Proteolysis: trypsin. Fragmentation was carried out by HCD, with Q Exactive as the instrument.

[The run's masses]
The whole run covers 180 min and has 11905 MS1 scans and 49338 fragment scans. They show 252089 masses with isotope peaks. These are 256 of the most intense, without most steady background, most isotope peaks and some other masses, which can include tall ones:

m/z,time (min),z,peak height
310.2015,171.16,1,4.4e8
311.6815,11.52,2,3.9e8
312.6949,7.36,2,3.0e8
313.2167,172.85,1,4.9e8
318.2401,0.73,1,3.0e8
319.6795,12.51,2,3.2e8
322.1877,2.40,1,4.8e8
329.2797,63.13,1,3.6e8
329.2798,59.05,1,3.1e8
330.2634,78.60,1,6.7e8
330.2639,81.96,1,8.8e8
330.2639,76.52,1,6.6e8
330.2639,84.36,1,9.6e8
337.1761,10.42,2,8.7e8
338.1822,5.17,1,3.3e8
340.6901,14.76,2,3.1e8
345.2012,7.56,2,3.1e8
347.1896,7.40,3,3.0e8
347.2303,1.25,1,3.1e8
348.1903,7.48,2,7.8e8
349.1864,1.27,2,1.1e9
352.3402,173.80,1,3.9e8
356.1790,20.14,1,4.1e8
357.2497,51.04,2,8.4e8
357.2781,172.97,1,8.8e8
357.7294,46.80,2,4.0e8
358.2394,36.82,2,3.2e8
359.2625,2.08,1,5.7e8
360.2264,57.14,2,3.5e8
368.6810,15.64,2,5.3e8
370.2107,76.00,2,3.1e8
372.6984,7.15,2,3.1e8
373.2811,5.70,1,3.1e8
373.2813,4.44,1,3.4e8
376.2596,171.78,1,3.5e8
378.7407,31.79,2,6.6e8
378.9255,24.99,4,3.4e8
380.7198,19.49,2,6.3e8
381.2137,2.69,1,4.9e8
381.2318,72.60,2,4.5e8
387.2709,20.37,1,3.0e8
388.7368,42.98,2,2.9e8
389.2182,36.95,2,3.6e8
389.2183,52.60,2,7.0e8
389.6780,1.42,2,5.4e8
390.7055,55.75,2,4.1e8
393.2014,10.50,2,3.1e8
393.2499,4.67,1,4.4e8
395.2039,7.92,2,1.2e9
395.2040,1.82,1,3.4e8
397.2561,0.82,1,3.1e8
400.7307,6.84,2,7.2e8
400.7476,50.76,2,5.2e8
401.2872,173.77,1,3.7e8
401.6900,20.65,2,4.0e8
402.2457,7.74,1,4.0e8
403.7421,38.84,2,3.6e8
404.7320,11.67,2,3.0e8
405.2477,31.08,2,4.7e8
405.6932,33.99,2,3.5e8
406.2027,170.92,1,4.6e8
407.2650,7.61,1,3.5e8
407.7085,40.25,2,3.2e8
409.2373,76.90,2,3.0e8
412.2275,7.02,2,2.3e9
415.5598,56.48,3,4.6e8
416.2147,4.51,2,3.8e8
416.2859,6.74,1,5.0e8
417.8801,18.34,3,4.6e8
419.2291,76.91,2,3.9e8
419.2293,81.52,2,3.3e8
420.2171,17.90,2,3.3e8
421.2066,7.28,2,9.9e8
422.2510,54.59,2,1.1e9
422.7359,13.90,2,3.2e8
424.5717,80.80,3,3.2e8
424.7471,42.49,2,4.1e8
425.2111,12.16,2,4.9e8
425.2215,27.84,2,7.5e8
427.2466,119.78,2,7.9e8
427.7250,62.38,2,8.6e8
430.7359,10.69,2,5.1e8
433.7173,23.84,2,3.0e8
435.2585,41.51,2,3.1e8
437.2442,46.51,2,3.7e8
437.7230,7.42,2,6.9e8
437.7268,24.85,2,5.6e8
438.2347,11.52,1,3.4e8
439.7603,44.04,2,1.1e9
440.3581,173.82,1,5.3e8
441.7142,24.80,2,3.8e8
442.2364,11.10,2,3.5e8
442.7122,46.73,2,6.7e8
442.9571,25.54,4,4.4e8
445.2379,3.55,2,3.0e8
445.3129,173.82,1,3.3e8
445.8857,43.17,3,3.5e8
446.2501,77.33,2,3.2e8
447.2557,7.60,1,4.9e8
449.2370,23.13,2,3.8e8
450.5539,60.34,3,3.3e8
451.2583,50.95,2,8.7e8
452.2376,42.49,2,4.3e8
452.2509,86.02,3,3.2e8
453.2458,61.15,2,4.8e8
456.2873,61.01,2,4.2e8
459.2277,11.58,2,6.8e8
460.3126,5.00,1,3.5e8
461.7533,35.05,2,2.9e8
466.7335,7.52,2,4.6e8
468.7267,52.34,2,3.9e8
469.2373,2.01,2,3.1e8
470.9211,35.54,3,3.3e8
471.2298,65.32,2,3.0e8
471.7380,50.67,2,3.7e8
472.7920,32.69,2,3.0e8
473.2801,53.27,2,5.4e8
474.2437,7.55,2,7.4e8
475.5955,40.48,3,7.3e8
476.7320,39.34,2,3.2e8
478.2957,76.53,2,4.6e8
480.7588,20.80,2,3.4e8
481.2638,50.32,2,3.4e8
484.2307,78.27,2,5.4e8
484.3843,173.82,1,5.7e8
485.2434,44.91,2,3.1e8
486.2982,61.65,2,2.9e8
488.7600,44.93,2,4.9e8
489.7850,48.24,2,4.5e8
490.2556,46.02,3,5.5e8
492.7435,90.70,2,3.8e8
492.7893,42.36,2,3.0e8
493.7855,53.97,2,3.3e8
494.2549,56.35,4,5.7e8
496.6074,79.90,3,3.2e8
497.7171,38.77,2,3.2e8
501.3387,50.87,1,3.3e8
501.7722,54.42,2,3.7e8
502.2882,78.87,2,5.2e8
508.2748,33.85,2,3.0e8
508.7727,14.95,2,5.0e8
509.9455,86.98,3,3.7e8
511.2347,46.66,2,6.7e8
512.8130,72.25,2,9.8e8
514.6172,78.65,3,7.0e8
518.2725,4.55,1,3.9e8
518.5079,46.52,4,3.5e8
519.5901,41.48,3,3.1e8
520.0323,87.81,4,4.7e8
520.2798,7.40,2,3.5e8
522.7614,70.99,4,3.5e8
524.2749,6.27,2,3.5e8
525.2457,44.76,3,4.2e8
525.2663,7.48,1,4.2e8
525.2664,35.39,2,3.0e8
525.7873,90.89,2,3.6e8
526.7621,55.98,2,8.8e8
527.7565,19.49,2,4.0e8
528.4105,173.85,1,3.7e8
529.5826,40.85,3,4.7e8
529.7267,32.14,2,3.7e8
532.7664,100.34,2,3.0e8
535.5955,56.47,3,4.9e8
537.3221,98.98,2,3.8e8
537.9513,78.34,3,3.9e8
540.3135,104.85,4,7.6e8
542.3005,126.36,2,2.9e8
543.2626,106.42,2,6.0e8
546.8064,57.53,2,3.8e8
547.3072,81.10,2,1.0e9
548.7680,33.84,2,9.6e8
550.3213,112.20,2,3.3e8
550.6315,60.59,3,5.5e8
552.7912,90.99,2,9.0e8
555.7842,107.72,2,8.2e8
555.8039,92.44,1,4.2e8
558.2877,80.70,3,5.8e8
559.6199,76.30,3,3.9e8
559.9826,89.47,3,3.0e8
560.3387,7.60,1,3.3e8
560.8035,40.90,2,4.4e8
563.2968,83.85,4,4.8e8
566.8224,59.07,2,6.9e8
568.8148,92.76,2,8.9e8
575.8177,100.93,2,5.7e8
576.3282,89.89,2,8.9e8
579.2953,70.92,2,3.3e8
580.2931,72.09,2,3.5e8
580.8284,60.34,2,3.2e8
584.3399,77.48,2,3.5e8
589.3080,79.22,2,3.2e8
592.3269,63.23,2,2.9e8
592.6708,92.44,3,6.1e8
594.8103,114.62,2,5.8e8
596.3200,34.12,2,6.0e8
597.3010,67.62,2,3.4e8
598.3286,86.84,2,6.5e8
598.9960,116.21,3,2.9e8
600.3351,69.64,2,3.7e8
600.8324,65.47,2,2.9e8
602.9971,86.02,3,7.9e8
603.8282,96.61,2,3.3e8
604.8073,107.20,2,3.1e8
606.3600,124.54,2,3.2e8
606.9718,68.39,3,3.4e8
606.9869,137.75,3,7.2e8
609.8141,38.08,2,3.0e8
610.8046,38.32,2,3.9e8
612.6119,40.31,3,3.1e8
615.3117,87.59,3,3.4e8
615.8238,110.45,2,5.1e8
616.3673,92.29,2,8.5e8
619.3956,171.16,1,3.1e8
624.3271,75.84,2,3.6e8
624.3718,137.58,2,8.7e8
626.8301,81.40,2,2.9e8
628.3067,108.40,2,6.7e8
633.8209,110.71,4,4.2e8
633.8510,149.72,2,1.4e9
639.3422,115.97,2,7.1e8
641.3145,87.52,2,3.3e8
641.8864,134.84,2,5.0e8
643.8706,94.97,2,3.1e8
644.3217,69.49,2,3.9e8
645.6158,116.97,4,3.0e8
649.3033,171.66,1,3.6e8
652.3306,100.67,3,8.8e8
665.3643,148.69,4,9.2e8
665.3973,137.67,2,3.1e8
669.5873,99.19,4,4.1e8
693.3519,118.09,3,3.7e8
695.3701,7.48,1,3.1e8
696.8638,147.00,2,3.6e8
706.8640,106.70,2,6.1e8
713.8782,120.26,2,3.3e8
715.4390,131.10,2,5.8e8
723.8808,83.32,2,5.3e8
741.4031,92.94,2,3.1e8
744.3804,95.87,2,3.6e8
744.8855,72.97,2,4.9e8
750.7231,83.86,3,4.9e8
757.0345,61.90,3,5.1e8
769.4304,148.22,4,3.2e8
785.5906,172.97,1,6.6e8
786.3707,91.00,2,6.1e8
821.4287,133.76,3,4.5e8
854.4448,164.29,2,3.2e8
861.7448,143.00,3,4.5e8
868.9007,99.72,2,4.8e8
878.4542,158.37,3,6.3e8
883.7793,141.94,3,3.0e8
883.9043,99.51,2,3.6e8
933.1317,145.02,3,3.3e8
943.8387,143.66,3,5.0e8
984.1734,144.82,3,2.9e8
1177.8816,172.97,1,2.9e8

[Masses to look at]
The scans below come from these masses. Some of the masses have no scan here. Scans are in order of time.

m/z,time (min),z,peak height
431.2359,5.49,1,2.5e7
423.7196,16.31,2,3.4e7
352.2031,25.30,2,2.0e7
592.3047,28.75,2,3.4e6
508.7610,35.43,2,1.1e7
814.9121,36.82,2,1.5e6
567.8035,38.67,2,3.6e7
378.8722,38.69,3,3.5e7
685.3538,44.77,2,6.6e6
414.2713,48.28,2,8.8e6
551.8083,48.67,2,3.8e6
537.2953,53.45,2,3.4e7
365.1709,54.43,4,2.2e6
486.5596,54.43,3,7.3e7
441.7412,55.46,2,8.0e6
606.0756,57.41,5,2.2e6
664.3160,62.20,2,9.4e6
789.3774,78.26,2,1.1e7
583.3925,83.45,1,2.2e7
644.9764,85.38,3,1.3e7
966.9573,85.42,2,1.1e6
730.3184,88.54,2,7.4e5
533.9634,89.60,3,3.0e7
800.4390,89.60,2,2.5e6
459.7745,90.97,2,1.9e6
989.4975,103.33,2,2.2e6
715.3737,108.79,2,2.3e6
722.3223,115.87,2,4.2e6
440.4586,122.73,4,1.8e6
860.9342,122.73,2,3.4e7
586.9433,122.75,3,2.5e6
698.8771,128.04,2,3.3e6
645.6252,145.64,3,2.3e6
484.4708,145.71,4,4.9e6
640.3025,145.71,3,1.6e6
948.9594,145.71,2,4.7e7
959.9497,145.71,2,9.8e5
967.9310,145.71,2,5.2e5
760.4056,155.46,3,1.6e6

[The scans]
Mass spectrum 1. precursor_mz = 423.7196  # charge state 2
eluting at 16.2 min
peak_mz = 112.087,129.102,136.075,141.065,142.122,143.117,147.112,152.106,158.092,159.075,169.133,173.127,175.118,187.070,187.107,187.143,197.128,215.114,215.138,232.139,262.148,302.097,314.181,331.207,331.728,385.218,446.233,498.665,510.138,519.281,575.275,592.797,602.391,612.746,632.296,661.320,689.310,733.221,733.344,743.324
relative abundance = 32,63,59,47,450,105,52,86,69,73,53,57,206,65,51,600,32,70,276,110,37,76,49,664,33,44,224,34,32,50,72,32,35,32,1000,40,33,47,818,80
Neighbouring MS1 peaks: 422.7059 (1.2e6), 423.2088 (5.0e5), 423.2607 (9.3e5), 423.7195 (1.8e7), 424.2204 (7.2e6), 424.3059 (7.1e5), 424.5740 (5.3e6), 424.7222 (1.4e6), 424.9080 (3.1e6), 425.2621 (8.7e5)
Identified fragments:
mz,ion
175.118,y1
232.139,y2
331.207,y3
446.233,y4
575.275,y5
632.296,y6
733.344,y7
215.138,b2
158.092,y1-NH3
215.114,y2-NH3
314.181,y3-NH3
197.128,b2-H2O
187.143,a2
141.065,int(TG-H2O)
159.075,int(TG)
187.070,int(GE)
302.097,int(GED)
112.087,Imm-R-NH3
Possible identities:
1. ITGEDVGR (firm)

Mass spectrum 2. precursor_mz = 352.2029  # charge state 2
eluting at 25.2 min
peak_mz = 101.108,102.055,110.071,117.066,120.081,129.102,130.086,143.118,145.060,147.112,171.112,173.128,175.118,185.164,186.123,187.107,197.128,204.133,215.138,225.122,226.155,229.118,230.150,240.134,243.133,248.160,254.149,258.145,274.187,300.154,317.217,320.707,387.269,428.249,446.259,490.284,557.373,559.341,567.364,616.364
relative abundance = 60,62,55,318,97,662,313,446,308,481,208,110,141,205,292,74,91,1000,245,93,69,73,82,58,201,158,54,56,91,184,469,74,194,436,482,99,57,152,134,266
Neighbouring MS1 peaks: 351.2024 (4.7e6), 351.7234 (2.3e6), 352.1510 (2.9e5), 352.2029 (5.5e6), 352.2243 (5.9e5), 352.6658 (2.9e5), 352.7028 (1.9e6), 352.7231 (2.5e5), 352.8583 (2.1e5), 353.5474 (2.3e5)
Identified fragments:
mz,ion
147.112,y1
446.259,y4
559.341,y5
616.364,y6
145.060,b2
258.145,b3
129.102,y1-H2O
130.086,y1-NH3
428.249,y4-H2O
240.134,b3-H2O
117.066,a2
230.150,a3
300.154,int(IGE)
101.108,Imm-K
102.055,Imm-E
Possible identities:
1. SGIGEIK (tentative)

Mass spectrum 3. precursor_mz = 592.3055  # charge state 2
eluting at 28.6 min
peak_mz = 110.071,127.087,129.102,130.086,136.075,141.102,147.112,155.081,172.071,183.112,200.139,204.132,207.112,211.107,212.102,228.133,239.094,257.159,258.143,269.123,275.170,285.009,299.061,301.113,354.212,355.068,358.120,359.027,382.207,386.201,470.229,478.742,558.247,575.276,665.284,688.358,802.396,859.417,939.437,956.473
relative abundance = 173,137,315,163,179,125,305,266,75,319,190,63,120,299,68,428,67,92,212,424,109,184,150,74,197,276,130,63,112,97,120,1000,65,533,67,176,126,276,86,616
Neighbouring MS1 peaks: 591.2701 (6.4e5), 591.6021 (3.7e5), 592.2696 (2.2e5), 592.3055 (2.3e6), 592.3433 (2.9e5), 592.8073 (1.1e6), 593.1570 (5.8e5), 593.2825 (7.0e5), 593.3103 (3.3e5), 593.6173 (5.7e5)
Identified fragments:
mz,ion
147.112,y1
275.170,y2
575.276,y5
688.358,y6
802.396,y7
859.417,y8
956.473,y9
478.742,y9²⁺
228.133,b2
382.207,b4
129.102,y1-H2O
130.086,y1-NH3
257.159,y2-H2O
258.143,y2-NH3
386.201,y3-H2O
558.247,y5-NH3
470.229,y9-NH3²⁺
211.107,b2-NH3
200.139,a2
354.212,a4
127.087,int(PG-CO)
155.081,int(PG)
172.071,int(GN)
212.102,int(NP)
269.123,int(NPG)
301.113,int(GNE)
Possible identities:
1. INPGNIGNEQK (firm)

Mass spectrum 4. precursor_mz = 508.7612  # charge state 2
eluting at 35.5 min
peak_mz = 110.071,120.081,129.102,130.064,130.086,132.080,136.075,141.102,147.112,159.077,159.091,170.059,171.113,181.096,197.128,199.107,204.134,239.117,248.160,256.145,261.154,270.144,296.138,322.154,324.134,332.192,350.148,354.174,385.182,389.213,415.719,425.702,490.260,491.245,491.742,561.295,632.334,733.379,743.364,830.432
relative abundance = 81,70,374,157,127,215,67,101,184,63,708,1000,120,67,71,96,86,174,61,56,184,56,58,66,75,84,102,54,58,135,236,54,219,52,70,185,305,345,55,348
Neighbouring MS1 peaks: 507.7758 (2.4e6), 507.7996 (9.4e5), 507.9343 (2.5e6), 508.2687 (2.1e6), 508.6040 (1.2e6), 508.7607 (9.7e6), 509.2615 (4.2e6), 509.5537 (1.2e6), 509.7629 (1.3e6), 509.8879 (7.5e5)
Identified fragments:
mz,ion
147.112,y1
204.134,y2
261.154,y3
332.192,y4
389.213,y5
490.260,y6
561.295,y7
632.334,y8
733.379,y9
830.432,y10
415.719,y10²⁺
385.182,b3
129.102,y1-H2O
130.086,y1-NH3
256.145,a2
159.077,int(TG)
171.113,int(PT-CO)
181.096,int(PT-H2O)
199.107,int(PT)
270.144,int(PTA)
159.091,Imm-W
Possible identities:
1. WPTAATGAGGK (firm)

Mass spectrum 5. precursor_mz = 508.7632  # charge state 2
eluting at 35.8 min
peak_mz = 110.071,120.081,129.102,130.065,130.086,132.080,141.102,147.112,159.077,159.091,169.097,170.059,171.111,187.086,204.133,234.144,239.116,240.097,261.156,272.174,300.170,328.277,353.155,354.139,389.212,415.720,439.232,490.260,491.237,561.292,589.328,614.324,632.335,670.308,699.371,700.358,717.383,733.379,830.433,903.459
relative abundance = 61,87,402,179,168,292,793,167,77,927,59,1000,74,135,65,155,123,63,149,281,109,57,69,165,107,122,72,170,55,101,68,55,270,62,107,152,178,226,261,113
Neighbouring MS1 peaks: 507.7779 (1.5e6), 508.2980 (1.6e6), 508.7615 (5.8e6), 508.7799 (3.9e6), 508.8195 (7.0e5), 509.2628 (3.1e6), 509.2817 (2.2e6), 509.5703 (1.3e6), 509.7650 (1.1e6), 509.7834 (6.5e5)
The same precursor as scan 4 and at about the same time. Recurring here: scan 4's y3, y5, y6, y7, y8, y9, y10 and y10²⁺.
Identified fragments:
mz,ion
147.112,y1
204.133,y2
261.156,y3
389.212,y5
490.260,y6
561.292,y7
632.335,y8
733.379,y9
830.433,y10
415.720,y10²⁺
129.102,y1-H2O
130.086,y1-NH3
614.324,y8-H2O
159.091,Imm-W
Possible identities:
1. WPTAATGAGGK (firm)

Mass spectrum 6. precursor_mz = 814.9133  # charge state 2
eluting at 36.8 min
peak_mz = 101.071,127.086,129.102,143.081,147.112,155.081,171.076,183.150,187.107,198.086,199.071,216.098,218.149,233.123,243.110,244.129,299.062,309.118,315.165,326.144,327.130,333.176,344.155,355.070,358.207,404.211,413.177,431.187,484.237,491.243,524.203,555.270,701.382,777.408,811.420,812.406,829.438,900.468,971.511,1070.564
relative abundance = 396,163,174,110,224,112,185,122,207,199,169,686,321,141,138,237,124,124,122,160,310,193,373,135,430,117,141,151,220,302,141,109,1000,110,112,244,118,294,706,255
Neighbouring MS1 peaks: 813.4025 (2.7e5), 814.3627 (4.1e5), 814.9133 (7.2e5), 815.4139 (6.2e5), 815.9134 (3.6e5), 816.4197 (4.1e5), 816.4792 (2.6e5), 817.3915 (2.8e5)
Identified fragments:
mz,ion
147.112,y1
218.149,y2
333.176,y3
404.211,y4
491.243,y5
701.382,y7
829.438,y8
900.468,y9
971.511,y10
216.098,b2
344.155,b3
431.187,b4
129.102,y1-H2O
315.165,y3-H2O
811.420,y8-H2O
812.406,y8-NH3
198.086,b2-H2O
199.071,b2-NH3
326.144,b3-H2O
327.130,b3-NH3
413.177,b4-H2O
143.081,int(AA)
243.110,int(NQ)
484.237,int(PLSAD)
101.071,Imm-Q
Possible identities:
1. TNQSQVAAQPLSADAK (firm)

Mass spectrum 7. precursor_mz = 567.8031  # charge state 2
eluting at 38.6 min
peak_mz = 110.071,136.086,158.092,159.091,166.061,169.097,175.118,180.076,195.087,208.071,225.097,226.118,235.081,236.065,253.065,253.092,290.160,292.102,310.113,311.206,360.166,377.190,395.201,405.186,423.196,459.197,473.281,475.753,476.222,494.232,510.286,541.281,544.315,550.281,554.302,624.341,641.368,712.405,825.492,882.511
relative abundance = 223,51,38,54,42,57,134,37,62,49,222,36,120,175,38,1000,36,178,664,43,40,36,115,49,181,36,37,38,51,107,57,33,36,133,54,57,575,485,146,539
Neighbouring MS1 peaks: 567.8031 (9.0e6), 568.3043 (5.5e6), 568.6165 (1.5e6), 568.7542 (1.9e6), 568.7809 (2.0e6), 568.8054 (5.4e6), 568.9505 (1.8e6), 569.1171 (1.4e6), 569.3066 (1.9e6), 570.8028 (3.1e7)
Identified fragments:
mz,ion
175.118,y1
473.281,y5
544.315,y6
641.368,y7
712.405,y8
825.492,y9
882.511,y10
510.286,y11²⁺
253.092,b2
310.113,b3
423.196,b4
494.232,b5
158.092,y1-NH3
624.341,y7-NH3
235.081,b2-H2O
292.102,b3-H2O
405.186,b4-H2O
476.222,b5-H2O
225.097,a2
395.201,a4
169.097,int(AP)
195.087,int(HG)
226.118,int(PAG)
110.071,Imm-H
Possible identities:
1. DHGIAPAGLGAR (firm)

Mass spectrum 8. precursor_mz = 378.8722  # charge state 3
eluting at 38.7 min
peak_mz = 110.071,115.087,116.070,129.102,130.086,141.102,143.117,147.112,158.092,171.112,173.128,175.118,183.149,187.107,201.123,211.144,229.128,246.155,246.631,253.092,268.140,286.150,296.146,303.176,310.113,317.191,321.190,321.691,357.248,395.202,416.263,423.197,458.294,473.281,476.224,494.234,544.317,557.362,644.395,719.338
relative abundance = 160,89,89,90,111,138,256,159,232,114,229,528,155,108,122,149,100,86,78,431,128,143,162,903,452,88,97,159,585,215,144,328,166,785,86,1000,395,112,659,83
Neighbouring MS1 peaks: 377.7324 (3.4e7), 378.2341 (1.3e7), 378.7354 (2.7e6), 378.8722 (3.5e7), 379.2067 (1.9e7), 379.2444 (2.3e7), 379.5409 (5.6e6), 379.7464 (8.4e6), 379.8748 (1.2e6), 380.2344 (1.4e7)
The same neutral mass as scan 7, at another charge and at about the same time. Shared peaks include scan 7's b2, b3, b4, b5, y1, y5 and y6.
Identified fragments:
mz,ion
175.118,y1
246.155,y2
303.176,y3
416.263,y4
473.281,y5
544.317,y6
321.190,y7²⁺
253.092,b2
310.113,b3
423.197,b4
494.234,b5
296.146,b6²⁺
719.338,b8
158.092,y1-NH3
229.128,y2-NH3
286.150,y3-NH3
476.224,b5-H2O
395.202,a4
143.117,int(GI-CO)
171.112,int(GI)
110.071,Imm-H
Possible identities:
1. DHGIAPAGLGAR (firm)

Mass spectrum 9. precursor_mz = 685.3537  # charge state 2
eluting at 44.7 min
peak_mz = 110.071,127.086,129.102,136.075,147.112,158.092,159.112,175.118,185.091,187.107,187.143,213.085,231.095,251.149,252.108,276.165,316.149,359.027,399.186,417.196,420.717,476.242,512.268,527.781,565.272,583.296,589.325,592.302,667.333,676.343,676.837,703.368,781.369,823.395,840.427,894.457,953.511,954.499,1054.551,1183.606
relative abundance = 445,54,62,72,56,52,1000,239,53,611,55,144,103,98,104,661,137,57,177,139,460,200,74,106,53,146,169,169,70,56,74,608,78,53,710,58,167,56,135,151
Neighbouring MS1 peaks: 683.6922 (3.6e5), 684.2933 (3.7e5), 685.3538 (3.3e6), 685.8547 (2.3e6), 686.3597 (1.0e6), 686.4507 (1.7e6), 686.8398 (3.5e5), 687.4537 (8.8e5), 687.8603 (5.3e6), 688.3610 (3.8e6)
Identified fragments:
mz,ion
175.118,y1
276.165,y2
476.242,y4
589.325,y5
703.368,y6
840.427,y7
420.717,y7²⁺
953.511,y8
1054.551,y9
527.781,y9²⁺
1183.606,y10
592.302,y10²⁺
187.107,b2
316.149,b3
417.196,b4
667.333,b6
781.369,b7
894.457,b8
158.092,y1-NH3
823.395,y7-NH3
583.296,y10-H2O²⁺
399.186,b4-H2O
512.268,b5-H2O
159.112,a2
676.343,precursor-H2O²⁺
676.837,precursor-NH3²⁺
213.085,int(ET-H2O)
231.095,int(ET)
251.149,int(LH)
252.108,int(HN)
110.071,Imm-H
Possible identities:
1. SVETLHNIAETR (firm)

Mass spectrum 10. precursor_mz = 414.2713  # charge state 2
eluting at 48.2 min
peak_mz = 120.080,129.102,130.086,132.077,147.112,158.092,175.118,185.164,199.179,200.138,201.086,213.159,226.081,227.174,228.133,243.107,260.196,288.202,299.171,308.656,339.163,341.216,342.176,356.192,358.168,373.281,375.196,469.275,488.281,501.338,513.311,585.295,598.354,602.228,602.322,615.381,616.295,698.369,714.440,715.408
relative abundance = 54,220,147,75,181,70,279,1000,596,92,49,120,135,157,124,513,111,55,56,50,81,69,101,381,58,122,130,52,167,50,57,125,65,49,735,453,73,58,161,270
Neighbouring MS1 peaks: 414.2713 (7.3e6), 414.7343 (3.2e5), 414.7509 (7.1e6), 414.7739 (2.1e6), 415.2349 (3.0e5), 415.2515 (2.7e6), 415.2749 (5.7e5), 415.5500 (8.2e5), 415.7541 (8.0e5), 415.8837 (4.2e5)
Identified fragments:
mz,ion
147.112,y1
260.196,y2
373.281,y3
501.338,y4
615.381,y5
213.159,b2
129.102,y1-H2O
130.086,y1-NH3
598.354,y5-NH3
185.164,a2
342.176,int(VNQ)
356.192,int(NQL)
469.275,int(NQLL)
Possible identities:
1. LVNQLLK (good)

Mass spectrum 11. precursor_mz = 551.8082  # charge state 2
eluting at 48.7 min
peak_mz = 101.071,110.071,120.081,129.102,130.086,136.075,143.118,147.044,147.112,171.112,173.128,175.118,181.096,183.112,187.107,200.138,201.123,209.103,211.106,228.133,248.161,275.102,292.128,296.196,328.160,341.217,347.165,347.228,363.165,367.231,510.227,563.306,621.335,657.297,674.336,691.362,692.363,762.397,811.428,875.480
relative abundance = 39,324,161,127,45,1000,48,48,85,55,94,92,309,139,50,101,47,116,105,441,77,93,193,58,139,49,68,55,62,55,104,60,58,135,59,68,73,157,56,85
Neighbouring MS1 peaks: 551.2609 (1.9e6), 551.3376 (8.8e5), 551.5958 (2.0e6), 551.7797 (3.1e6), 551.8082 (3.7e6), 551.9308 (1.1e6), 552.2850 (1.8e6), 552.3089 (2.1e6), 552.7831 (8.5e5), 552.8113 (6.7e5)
Identified fragments:
mz,ion
147.112,y1
248.161,y2
347.228,y3
563.306,y5
691.362,y6
762.397,y7
875.480,y8
228.133,b2
341.217,b3
129.102,y1-H2O
130.086,y1-NH3
674.336,y6-NH3
211.106,b2-NH3
200.138,a2
101.071,Imm-Q
Possible identities:
1. LNLAQTDVTK (firm)

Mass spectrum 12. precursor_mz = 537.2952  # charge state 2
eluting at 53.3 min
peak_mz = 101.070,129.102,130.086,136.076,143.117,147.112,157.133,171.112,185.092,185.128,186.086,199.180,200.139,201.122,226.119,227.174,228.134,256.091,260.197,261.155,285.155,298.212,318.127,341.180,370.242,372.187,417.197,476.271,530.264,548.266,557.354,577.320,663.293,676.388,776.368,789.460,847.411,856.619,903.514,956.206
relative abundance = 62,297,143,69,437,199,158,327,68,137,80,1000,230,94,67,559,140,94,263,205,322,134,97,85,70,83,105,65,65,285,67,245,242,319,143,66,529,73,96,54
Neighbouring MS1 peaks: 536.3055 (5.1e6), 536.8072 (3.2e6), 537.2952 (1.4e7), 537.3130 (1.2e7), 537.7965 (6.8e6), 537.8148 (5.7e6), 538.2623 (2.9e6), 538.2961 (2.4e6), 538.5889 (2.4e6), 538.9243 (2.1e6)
Identified fragments:
mz,ion
147.112,y1
261.155,y2
548.266,y5
663.293,y6
847.411,y8
227.174,b2
298.212,b3
129.102,y1-H2O
130.086,y1-NH3
372.187,y3-H2O
199.180,a2
157.133,int(LA-CO)
185.128,int(LA)
Possible identities:
1. LLALDGTENK (firm)
Another precursor seems to contribute: VANIVTTDIK [z=2] - b2 171.112, y2 260.197, b3 285.155, y4 476.271, y5 577.320, y6 676.388, y8 903.514

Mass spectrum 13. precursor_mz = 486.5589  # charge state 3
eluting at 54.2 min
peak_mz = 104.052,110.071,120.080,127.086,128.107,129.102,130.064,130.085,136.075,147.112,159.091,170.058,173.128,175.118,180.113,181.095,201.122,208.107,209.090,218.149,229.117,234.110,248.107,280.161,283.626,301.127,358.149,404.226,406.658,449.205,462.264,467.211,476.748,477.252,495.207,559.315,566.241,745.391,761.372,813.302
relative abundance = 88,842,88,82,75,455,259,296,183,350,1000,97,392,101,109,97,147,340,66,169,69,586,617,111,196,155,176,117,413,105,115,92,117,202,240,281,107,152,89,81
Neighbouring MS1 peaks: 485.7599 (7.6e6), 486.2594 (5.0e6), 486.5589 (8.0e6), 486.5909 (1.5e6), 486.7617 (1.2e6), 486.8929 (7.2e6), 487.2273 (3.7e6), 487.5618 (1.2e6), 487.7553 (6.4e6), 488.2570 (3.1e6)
Identified fragments:
mz,ion
147.112,y1
218.149,y2
404.226,y3
761.372,y6
301.127,b2
358.149,b3
495.207,b4
248.107,b4²⁺
566.241,b5
283.626,b5²⁺
406.658,b7²⁺
129.102,y1-H2O
130.085,y1-NH3
201.122,y2-NH3
467.211,a4
229.117,int(DI)
104.052,Imm-M
110.071,Imm-H
136.075,Imm-Y
159.091,Imm-W
Possible identities:
1. HYGHAMDIEWAK (firm)

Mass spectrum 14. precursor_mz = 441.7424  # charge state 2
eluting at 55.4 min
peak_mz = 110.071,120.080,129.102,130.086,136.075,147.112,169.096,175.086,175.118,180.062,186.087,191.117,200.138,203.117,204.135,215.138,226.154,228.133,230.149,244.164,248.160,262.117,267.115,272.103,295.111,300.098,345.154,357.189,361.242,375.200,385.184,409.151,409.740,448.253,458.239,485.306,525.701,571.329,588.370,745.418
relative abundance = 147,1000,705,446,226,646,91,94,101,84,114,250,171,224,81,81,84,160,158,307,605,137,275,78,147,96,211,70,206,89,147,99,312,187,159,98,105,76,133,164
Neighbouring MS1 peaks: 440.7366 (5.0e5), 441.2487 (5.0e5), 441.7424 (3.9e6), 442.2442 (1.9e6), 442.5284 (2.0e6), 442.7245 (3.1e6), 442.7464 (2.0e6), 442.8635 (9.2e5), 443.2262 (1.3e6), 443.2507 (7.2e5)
Identified fragments:
mz,ion
147.112,y1
248.160,y2
361.242,y3
588.370,y5
295.111,b2
409.151,b3
129.102,y1-H2O
130.086,y1-NH3
230.149,y2-H2O
345.154,b3-CH4SO
458.239,b4-CH4SO
267.115,a2
409.740,precursor-CH4SO²⁺
200.138,int(NI-CO)
215.138,int(IT)
228.133,int(NI)
262.117,int(FN)
375.200,int(FNI)
120.080,Imm-F
Possible identities:
1. M[Oxidation]FNIITK (firm)

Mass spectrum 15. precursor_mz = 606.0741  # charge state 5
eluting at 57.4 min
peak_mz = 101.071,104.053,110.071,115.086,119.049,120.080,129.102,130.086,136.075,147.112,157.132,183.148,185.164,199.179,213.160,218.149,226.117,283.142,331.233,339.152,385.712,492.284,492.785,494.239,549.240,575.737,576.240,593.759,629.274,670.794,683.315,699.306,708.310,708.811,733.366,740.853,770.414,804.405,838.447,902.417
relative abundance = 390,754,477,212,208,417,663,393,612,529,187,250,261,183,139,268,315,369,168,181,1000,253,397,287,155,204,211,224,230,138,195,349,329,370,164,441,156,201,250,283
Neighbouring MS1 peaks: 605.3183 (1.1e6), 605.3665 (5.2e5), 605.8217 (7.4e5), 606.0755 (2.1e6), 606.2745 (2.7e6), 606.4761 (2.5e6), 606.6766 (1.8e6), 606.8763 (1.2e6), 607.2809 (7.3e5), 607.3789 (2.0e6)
Identified fragments:
mz,ion
147.112,y1
218.149,y2
331.233,y3
733.366,y7
804.405,y8
740.853,y14²⁺
494.239,y14³⁺
593.759,b10²⁺
629.274,b11²⁺
708.310,b13²⁺
129.102,y1-H2O
130.086,y1-NH3
683.315,y13-H2O²⁺
670.794,b12-H2O²⁺
699.306,b13-H2O²⁺
226.117,int(PQ)
549.240,int(PQEGH)
101.071,Imm-Q
104.053,Imm-M
110.071,Imm-H
120.080,Imm-F
708.811,b13²⁺+i
Possible identities:
1. IGM[Oxidation]THTHFMNATGMPQEGHQASAEDLAK (tentative)
2. IGMTHTHFM[Oxidation]NATGMPQEGHQASAEDLAK (tentative)
The site of the modification is ambiguous.

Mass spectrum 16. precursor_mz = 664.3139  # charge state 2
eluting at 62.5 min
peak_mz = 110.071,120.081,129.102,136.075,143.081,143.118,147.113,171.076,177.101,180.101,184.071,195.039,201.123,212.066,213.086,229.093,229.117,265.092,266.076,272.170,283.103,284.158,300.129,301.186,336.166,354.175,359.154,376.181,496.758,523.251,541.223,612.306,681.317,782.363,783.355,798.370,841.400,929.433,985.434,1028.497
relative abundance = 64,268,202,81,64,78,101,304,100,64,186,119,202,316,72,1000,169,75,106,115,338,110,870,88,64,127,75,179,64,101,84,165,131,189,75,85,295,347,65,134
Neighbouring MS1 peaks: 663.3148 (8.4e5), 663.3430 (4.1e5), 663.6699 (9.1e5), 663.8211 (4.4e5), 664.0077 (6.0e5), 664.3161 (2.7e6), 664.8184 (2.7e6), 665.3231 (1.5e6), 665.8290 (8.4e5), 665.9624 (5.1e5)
Identified fragments:
mz,ion
147.113,y1
376.181,y3
523.251,y4
681.317,y6
782.363,y7
929.433,y8
1028.497,y9
229.093,b2
300.129,b3
129.102,y1-H2O
359.154,y3-NH3
212.066,b2-NH3
283.103,b3-NH3
120.081,Imm-F
Possible identities:
1. NNAVFTGTFNDK (firm)

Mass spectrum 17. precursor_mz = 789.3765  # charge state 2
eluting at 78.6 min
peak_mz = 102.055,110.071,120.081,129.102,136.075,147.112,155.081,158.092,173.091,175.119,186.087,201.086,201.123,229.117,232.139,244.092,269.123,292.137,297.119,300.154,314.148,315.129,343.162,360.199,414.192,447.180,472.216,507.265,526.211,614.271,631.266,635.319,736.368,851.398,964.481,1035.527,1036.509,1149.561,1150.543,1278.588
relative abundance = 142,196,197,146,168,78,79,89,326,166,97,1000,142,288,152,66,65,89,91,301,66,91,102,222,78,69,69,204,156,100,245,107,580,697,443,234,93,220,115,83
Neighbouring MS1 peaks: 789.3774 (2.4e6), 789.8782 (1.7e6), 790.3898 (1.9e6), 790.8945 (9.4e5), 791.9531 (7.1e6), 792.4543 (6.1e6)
Identified fragments: no ion series assigned
Possible identities: no confident match

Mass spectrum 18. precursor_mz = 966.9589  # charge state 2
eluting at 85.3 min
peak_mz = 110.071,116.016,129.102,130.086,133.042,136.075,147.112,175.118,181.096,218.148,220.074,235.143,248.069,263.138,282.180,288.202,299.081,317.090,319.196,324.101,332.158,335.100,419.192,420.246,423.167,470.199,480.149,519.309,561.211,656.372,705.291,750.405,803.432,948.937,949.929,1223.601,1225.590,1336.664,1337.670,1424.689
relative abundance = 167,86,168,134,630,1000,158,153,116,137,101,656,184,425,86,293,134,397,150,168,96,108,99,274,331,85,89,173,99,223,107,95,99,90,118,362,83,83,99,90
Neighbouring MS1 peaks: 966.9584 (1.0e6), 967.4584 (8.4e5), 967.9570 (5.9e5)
Identified fragments:
mz,ion
147.112,y1
218.148,y2
319.196,y3
420.246,y4
519.309,y5
656.372,y6
803.432,y7
1223.601,y11
1336.664,y12
263.138,b2
423.167,b3
129.102,y1-H2O
130.086,y1-NH3
235.143,a2
220.074,int(C[Carbamidomethyl]S-CO)
248.069,int(C[Carbamidomethyl]S)
317.090,int(C[Carbamidomethyl]SS-H2O)
324.101,int(YC[Carbamidomethyl])
335.100,int(C[Carbamidomethyl]SS)
110.071,Imm-H
133.042,Imm-C(cam)
136.075,Imm-Y
1337.670,y12+i
Possible identities:
1. VYC[Carbamidomethyl]SSIGAEYFHVTTAK (firm)

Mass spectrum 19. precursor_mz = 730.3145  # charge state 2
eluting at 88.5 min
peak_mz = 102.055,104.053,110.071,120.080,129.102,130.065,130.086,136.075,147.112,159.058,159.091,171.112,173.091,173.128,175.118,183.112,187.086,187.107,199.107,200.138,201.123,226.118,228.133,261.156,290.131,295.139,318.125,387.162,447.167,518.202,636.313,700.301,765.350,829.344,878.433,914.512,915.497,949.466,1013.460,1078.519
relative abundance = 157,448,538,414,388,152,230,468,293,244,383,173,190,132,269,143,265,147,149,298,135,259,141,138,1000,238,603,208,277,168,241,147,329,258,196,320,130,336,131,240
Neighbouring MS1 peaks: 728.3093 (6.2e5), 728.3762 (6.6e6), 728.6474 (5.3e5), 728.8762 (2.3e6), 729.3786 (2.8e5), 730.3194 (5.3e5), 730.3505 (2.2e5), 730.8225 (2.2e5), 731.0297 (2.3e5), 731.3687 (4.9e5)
Identified fragments:
mz,ion
175.118,y1
700.301,y5
829.344,y6
1013.460,y8
318.125,b2
447.167,b3
518.202,b4
765.350,y6-CH4SO
878.433,y7-CH4SO
949.466,y8-CH4SO
290.131,a2
387.162,int(WEA)
102.055,Imm-E
104.053,Imm-M
136.075,Imm-Y
159.091,Imm-W
Possible identities:
1. MWEAIETYM[Oxidation]NR (good)

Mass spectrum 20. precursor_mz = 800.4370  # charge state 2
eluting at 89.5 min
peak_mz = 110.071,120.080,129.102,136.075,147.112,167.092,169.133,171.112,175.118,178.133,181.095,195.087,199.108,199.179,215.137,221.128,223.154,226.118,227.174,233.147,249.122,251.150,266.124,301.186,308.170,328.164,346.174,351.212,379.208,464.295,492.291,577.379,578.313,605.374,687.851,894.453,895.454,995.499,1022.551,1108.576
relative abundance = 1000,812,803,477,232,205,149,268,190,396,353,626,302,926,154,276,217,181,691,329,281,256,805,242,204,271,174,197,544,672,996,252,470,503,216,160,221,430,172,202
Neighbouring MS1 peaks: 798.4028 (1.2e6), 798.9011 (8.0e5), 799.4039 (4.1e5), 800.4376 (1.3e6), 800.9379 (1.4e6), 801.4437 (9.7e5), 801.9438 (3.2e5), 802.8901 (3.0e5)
Identified fragments:
mz,ion
233.147,y2
578.313,y5
995.499,y9
1108.576,y10
227.174,b2
492.291,b5
605.374,b6
894.453,b9
1022.551,b10
215.137,y2-H2O
199.179,a2
464.295,a5
577.379,a6
167.092,int(GH-CO)
171.112,int(PT-CO)
181.095,int(PT-H2O)
195.087,int(GH)
199.108,int(PT)
221.128,int(TF-CO)
223.154,int(HI-CO)
249.122,int(TF)
251.150,int(HI)
266.124,int(AGH)
308.170,int(GHI)
328.164,int(PTF-H2O)
346.174,int(PTF)
379.208,int(LAGH)
110.071,Imm-H
120.080,Imm-F
Possible identities:
1. LLAGHISSDKPTFTL (good)

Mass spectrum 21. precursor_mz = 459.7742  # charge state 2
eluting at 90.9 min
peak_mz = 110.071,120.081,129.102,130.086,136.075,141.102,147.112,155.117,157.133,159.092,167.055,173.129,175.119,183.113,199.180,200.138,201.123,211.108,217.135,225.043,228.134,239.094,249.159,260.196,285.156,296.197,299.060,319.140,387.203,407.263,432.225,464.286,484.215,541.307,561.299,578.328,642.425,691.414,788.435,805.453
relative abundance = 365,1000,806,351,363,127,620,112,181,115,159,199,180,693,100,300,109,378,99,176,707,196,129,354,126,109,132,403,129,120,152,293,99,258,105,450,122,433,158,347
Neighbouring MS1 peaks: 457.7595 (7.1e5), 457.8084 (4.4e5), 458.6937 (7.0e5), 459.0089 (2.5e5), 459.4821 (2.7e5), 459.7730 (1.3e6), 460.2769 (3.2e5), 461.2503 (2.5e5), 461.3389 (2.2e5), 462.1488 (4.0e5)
Identified fragments:
mz,ion
147.112,y1
260.196,y2
407.263,y3
464.286,y4
578.328,y5
691.414,y6
805.453,y7
228.134,b2
129.102,y1-H2O
130.086,y1-NH3
561.299,y5-NH3
788.435,y7-NH3
211.108,b2-NH3
200.138,a2
285.156,int(ING)
319.140,int(NGF)
432.225,int(INGF)
120.081,Imm-F
Possible identities:
1. LNINGFLK (firm)

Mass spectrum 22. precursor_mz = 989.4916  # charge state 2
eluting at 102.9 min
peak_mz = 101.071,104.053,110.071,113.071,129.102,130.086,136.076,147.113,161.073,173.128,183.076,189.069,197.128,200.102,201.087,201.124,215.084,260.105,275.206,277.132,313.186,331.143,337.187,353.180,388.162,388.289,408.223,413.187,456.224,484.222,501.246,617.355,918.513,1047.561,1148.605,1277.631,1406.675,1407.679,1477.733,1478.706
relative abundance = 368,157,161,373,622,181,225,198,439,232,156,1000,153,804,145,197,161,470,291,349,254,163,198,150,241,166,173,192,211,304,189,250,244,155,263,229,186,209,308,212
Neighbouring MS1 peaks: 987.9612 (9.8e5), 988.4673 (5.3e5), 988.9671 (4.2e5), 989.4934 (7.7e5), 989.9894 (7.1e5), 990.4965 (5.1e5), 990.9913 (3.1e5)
Identified fragments:
mz,ion
147.113,y1
275.206,y2
388.289,y3
617.355,y5
918.513,y8
1047.561,y9
1148.605,y10
1277.631,y11
1406.675,y12
1477.733,y13
189.069,b2
260.105,b3
388.162,b4
501.246,b5
129.102,y1-H2O
130.086,y1-NH3
484.222,b5-NH3
161.073,a2
173.128,int(TV-CO)
183.076,int(AE-H2O)
200.102,int(AQ)
201.087,int(AE)
201.124,int(TV)
313.186,int(AQL)
331.143,int(MAQ)
101.071,Imm-Q
104.053,Imm-M
1407.679,y12+i
Possible identities:
1. GMAQLAEETETTVNDIKK (firm)

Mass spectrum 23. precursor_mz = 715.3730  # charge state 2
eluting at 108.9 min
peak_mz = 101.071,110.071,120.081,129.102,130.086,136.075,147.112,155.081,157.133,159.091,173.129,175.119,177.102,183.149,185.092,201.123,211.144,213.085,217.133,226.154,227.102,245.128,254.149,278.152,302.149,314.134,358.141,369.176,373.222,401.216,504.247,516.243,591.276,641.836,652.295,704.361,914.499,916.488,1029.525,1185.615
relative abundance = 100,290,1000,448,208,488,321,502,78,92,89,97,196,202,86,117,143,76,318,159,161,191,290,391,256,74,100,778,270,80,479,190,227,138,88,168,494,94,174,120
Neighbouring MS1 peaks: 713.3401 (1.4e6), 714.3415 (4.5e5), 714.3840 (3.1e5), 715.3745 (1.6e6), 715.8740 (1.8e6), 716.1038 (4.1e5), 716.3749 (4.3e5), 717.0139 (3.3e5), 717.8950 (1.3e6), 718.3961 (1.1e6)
Identified fragments:
mz,ion
147.112,y1
278.152,y2
504.247,y4
591.276,y5
704.361,y6
914.499,y8
1029.525,y9
1185.615,y11
641.836,y12²⁺
245.128,b2
302.149,b3
401.216,b4
516.243,b5
129.102,y1-H2O
130.086,y1-NH3
217.133,a2
373.222,a4
155.081,int(PG)
173.129,int(LS-CO)
183.149,int(PI-CO)
185.092,int(SP)
201.123,int(LS)
211.144,int(PI)
213.085,int(DP)
227.102,int(PE)
254.149,int(PGV)
314.134,int(SPE)
358.141,int(PEM)
369.176,int(PGVD)
120.081,Imm-F
Possible identities:
1. FPGVDPILSPEMK (firm)

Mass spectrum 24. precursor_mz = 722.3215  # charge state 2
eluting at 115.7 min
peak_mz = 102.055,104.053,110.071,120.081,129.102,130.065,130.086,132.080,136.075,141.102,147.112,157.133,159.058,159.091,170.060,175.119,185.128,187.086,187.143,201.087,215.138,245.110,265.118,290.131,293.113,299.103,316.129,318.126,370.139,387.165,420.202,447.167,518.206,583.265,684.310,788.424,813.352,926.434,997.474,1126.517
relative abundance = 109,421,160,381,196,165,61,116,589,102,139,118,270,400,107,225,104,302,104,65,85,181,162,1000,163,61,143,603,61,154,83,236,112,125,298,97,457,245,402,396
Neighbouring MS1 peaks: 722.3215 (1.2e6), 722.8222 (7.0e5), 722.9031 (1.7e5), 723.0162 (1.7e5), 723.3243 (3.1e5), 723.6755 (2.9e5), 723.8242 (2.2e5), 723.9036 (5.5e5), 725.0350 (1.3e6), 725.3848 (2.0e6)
Compared with scan 19, this peptide measures about 15.99 Da lighter. The peaks in common include that scan's b2, b3, b4 and y1. Moved by the same mass: that scan's y5 to 684.310, y6 to 813.352, y8 to 997.474.
Identified fragments:
mz,ion
175.119,y1
420.202,y3
583.265,y4
684.310,y5
813.352,y6
926.434,y7
997.474,y8
1126.517,y9
318.126,b2
447.167,b3
518.206,b4
290.131,a2
157.133,int(AI-CO)
185.128,int(AI)
201.087,int(EA)
265.118,int(TY)
316.129,int(WE)
387.165,int(WEA)
102.055,Imm-E
104.053,Imm-M
136.075,Imm-Y
159.091,Imm-W
Possible identities:
1. MWEAIETYMNR (firm)

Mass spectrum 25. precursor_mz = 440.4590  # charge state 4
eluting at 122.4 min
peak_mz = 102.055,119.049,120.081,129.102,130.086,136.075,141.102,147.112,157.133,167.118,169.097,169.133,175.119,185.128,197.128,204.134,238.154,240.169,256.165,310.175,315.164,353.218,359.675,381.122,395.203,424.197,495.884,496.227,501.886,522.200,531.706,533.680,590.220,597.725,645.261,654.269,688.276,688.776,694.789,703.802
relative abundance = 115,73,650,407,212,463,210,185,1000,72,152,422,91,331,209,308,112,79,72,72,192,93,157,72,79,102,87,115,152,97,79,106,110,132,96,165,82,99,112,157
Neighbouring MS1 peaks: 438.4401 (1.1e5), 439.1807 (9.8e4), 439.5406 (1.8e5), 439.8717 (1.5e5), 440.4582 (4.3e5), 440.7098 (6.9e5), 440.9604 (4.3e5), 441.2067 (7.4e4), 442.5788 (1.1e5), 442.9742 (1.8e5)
Identified fragments:
mz,ion
147.112,y1
204.134,y2
597.725,y10²⁺
654.269,y11²⁺
703.802,y12²⁺
185.128,b2
256.165,b3
353.218,b4
129.102,y1-H2O
130.086,y1-NH3
315.164,y3-H2O
645.261,y11-H2O²⁺
167.118,b2-H2O
238.154,b3-H2O
157.133,a2
141.102,int(AP-CO)
169.097,int(AP)
169.133,int(PV-CO)
197.128,int(PV)
102.055,Imm-E
136.075,Imm-Y
Possible identities:
1. AIAPVLDELSSEYEGK + a potassium ion in place of a proton (+37.956 Da) (site open) (tentative)

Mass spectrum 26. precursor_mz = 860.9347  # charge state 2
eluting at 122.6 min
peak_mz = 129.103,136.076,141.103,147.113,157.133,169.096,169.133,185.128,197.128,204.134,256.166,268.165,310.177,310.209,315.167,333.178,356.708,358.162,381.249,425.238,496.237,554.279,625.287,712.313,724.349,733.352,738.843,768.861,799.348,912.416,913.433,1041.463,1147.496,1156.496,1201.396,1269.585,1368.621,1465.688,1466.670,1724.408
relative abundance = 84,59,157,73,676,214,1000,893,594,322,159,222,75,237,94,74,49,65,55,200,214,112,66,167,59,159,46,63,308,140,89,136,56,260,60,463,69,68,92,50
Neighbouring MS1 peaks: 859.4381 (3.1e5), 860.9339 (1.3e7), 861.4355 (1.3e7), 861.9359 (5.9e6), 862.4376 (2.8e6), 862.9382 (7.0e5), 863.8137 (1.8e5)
Identified fragments:
mz,ion
147.113,y1
204.134,y2
333.178,y3
496.237,y4
625.287,y5
712.313,y6
799.348,y7
912.416,y8
1041.463,y9
1156.496,y10
1269.585,y11
1465.688,y13
733.352,y13²⁺
768.861,y14²⁺
185.128,b2
256.166,b3
129.103,y1-H2O
315.167,y3-H2O
724.349,y13-H2O²⁺
157.133,a2
141.103,int(AP-CO)
169.096,int(AP)
169.133,int(PV-CO)
197.128,int(PV)
268.165,int(APV)
310.209,int(PVL)
358.162,int(LDE)
381.249,int(IAPV)
425.238,int(PVLD)
554.279,int(PVLDE)
136.076,Imm-Y
Possible identities:
1. AIAPVLDELSSEYEGK (firm)

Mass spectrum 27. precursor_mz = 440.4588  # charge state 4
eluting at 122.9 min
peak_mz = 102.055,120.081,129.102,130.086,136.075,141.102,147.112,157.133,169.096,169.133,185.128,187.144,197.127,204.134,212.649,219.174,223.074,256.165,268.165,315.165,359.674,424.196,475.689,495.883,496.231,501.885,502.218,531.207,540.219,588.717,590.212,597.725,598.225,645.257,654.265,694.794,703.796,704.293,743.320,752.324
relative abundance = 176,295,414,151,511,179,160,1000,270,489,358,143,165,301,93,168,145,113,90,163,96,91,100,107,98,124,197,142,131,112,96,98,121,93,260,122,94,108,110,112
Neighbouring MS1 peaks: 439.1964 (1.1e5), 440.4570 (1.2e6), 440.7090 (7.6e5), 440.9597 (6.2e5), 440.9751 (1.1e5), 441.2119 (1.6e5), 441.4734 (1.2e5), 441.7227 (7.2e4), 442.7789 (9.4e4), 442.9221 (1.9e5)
Against scan 26, the neutral mass is about 37.95 Da heavier. The peaks in common include that scan's b2, b3, y1 and y2. Moved by the same mass, divided by the ion's charge: that scan's y13²⁺ to 752.324.
Identified fragments:
mz,ion
147.112,y1
204.134,y2
540.219,y9²⁺
597.725,y10²⁺
654.265,y11²⁺
703.796,y12²⁺
752.324,y13²⁺
185.128,b2
256.165,b3
129.102,y1-H2O
130.086,y1-NH3
315.165,y3-H2O
531.207,y9-H2O²⁺
588.717,y10-H2O²⁺
645.257,y11-H2O²⁺
694.794,y12-H2O²⁺
743.320,y13-H2O²⁺
157.133,a2
141.102,int(AP-CO)
169.096,int(AP)
169.133,int(PV-CO)
197.127,int(PV)
268.165,int(APV)
102.055,Imm-E
136.075,Imm-Y
598.225,y10²⁺+i
704.293,y12²⁺+i
Possible identities:
1. AIAPVLDELSSEYEGK and a calcium ion in place of two protons (+37.947 Da), position not fixed by the fragments (good)

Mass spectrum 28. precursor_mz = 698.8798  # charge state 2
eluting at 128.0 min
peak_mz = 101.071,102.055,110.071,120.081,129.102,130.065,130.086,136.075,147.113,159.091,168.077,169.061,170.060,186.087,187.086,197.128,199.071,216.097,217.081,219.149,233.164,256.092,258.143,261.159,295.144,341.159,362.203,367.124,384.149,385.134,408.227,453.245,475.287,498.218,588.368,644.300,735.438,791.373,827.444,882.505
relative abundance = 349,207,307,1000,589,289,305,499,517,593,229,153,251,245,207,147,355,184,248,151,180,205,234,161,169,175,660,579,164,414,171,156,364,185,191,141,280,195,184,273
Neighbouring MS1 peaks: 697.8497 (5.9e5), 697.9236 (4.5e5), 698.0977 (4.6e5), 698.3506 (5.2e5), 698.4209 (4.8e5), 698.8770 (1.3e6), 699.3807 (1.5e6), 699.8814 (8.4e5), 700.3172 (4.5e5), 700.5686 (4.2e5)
Identified fragments:
mz,ion
147.113,y1
362.203,y3
475.287,y4
588.368,y5
735.438,y6
882.505,y7
186.087,b2
129.102,y1-H2O
130.086,y1-NH3
258.143,y2-NH3
168.077,b2-H2O
169.061,b2-NH3
256.092,b3-NH3
384.149,b4-H2O
385.134,b4-NH3
498.218,b5-NH3
644.300,b6-H2O
791.373,b7-H2O
101.071,a1
199.071,int(SE-H2O)
216.097,int(SQ)
217.081,int(SE)
233.164,int(LF-CO)
261.159,int(LF)
295.144,int(FF)
408.227,int(LFF)
102.055,Imm-E
120.081,Imm-F
Possible identities:
1. QGSELFFILSQK (firm)

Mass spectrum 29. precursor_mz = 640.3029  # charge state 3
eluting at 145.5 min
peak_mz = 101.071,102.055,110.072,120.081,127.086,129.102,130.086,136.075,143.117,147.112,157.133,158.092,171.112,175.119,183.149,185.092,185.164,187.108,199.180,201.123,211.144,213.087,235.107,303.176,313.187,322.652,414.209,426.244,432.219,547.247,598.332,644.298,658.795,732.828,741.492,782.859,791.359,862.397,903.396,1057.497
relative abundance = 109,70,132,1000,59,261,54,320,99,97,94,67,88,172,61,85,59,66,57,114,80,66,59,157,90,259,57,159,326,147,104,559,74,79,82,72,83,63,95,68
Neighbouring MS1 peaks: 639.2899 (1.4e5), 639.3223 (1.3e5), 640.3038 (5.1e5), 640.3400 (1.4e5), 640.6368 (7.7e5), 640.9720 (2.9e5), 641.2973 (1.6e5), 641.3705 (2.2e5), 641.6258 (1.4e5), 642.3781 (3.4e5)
Identified fragments:
mz,ion
175.119,y1
303.176,y3
432.219,y4
547.247,y5
644.298,y6
322.652,y6²⁺
791.359,y7
862.397,y8
658.795,y12²⁺
782.859,y14²⁺
903.396,y17²⁺
171.112,b2
1057.497,b10
158.092,y1-NH3
414.209,y4-H2O
143.117,a2
185.092,int(PS)
213.087,int(PD)
102.055,Imm-E
120.081,Imm-F
Possible identities:
1. LGPSTFGIFDAFPDEAGR + a sodium ion in place of a proton (+21.982 Da) (site open) (good)

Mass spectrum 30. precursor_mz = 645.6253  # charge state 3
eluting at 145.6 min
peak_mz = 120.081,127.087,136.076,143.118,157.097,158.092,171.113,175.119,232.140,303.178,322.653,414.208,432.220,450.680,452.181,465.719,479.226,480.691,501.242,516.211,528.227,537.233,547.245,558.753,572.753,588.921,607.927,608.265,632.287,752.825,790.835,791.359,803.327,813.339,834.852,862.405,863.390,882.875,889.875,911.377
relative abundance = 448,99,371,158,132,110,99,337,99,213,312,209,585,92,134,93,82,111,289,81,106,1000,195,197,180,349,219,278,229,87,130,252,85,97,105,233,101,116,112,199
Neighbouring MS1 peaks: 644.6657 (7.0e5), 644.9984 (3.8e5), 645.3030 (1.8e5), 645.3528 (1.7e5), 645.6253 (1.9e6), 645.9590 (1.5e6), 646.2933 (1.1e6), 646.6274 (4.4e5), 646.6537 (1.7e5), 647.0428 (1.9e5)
Relative to scan 29, this peptide measures about 15.97 Da heavier. Recurring here: that scan's b2, y1, y3, y4, y5, y6²⁺ and y8. Shifted by that mass, divided by the ion's charge: scan 29's y14²⁺ to 790.835.
Identified fragments:
mz,ion
175.119,y1
232.140,y2
303.178,y3
432.220,y4
547.245,y5
322.653,y6²⁺
862.405,y8
790.835,y14²⁺
882.875,y16²⁺
588.921,y16³⁺
607.927,y17³⁺
171.113,b2
158.092,y1-NH3
414.208,y4-H2O
143.118,a2
120.081,Imm-F
608.265,y17³⁺+i
Possible identities:
1. LGPSTFGIFDAFPDEAGR plus a calcium ion in place of two protons (+37.947 Da), site not determined (good)

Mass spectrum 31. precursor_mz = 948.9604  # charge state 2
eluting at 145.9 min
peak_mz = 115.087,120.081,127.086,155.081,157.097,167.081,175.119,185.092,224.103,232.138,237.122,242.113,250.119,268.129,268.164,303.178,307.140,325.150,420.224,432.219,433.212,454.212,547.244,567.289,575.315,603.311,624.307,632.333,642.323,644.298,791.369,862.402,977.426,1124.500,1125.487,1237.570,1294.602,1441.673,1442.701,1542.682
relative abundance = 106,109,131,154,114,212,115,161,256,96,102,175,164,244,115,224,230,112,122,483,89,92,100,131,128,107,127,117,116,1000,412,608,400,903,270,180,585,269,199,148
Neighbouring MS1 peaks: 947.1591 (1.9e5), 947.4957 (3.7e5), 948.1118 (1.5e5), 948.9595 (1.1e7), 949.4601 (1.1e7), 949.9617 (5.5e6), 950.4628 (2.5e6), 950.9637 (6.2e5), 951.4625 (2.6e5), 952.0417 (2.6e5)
Compared with scan 29, the neutral mass is about 21.98 Da lighter. Shared peaks include that scan's y1, y3, y4, y5, y6, y7 and y8.
Identified fragments:
mz,ion
175.119,y1
232.138,y2
303.178,y3
432.219,y4
547.244,y5
644.298,y6
791.369,y7
862.402,y8
977.426,y9
1124.500,y10
1237.570,y11
1294.602,y12
1441.673,y13
268.164,b3
603.311,b6
642.323,b7-H2O
575.315,a6
127.086,int(GP-CO)
155.081,int(GP)
157.097,int(PS-CO)
167.081,int(PS-H2O)
185.092,int(PS)
224.103,int(GPS-H2O)
242.113,int(GPS)
120.081,Imm-F
Possible identities:
1. LGPSTFGIFDAFPDEAGR (firm)

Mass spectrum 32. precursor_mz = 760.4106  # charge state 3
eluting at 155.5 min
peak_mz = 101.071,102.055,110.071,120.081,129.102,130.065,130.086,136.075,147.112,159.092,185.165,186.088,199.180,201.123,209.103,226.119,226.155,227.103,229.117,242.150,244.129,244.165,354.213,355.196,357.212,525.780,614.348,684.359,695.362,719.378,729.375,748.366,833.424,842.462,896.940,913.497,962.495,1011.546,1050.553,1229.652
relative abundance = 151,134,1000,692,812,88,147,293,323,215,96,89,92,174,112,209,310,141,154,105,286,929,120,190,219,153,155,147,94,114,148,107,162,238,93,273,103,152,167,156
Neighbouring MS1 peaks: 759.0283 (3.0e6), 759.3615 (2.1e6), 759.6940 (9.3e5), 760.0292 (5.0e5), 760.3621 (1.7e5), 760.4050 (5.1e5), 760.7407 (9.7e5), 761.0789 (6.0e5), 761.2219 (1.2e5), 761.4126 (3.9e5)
Identified fragments:
mz,ion
147.112,y1
244.165,y2
614.348,y5
729.375,y6
842.462,y7
913.497,y8
1050.553,y9
525.780,y9²⁺
244.129,b2
357.212,b3
1011.546,b9
1229.652,b11
719.378,b13²⁺
833.424,b15²⁺
129.102,y1-H2O
130.086,y1-NH3
226.155,y2-H2O
354.213,y3-H2O
355.196,y3-NH3
896.940,y16-NH3²⁺
226.119,b2-H2O
227.103,b2-NH3
695.362,b6-NH3
186.088,int(NA)
201.123,int(DI-CO)
209.103,int(AH)
229.117,int(DI)
242.150,int(LQ)
101.071,Imm-Q
102.055,Imm-E
110.071,Imm-H
120.081,Imm-F
Possible identities:
1. KDILQNAIDFAHALDIEQPK (firm)

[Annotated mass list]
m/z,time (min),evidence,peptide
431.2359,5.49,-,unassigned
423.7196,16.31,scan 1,ITGEDVGR
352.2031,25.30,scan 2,SGIGEIK (uncertain)
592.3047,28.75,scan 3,INPGNIGNEQK
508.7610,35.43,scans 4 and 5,WPTAATGAGGK
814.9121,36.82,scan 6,TNQSQVAAQPLSADAK
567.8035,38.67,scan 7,DHGIAPAGLGAR
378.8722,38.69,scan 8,DHGIAPAGLGAR
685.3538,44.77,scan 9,SVETLHNIAETR
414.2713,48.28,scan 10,LVNQLLK
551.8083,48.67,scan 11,LNLAQTDVTK
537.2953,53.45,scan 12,LLALDGTENK
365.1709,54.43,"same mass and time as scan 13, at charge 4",HYGHAMDIEWAK
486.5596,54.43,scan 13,HYGHAMDIEWAK
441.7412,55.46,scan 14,M[Oxidation]FNIITK
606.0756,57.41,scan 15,IGM[Oxidation]THTHFMNATGMPQEGHQASAEDLAK (site uncertain)
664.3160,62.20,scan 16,NNAVFTGTFNDK
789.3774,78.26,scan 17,unassigned
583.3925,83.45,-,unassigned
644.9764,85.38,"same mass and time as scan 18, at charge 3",VYC[Carbamidomethyl]SSIGAEYFHVTTAK
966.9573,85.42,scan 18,VYC[Carbamidomethyl]SSIGAEYFHVTTAK
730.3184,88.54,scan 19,MWEAIETYM[Oxidation]NR
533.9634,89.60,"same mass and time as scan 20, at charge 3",LLAGHISSDKPTFTL
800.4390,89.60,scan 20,LLAGHISSDKPTFTL
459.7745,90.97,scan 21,LNINGFLK
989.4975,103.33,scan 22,GMAQLAEETETTVNDIKK
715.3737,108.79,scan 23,FPGVDPILSPEMK
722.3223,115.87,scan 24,MWEAIETYMNR
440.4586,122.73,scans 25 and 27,AIAPVLDELSSEYEGK + a calcium ion in place of two protons (+37.947 Da) (site open)
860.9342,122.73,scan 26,AIAPVLDELSSEYEGK
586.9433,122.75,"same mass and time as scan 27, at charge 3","AIAPVLDELSSEYEGK plus a calcium ion in place of two protons (+37.947 Da), site not determined"
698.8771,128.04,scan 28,QGSELFFILSQK
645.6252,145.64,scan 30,"LGPSTFGIFDAFPDEAGR, carrying a calcium ion in place of two protons (+37.947 Da) at an undetermined site"
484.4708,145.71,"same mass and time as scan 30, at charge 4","LGPSTFGIFDAFPDEAGR plus a calcium ion in place of two protons (+37.947 Da), site not determined"
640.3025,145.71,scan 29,"LGPSTFGIFDAFPDEAGR, carrying a sodium ion in place of a proton (+21.982 Da) at an undetermined site"
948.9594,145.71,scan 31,LGPSTFGIFDAFPDEAGR
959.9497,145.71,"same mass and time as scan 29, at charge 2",LGPSTFGIFDAFPDEAGR with a sodium ion in place of a proton (+21.982 Da) (unlocalised)
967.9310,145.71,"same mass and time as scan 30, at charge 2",LGPSTFGIFDAFPDEAGR with a calcium ion in place of two protons (+37.947 Da); the site is not settled
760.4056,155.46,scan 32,KDILQNAIDFAHALDIEQPK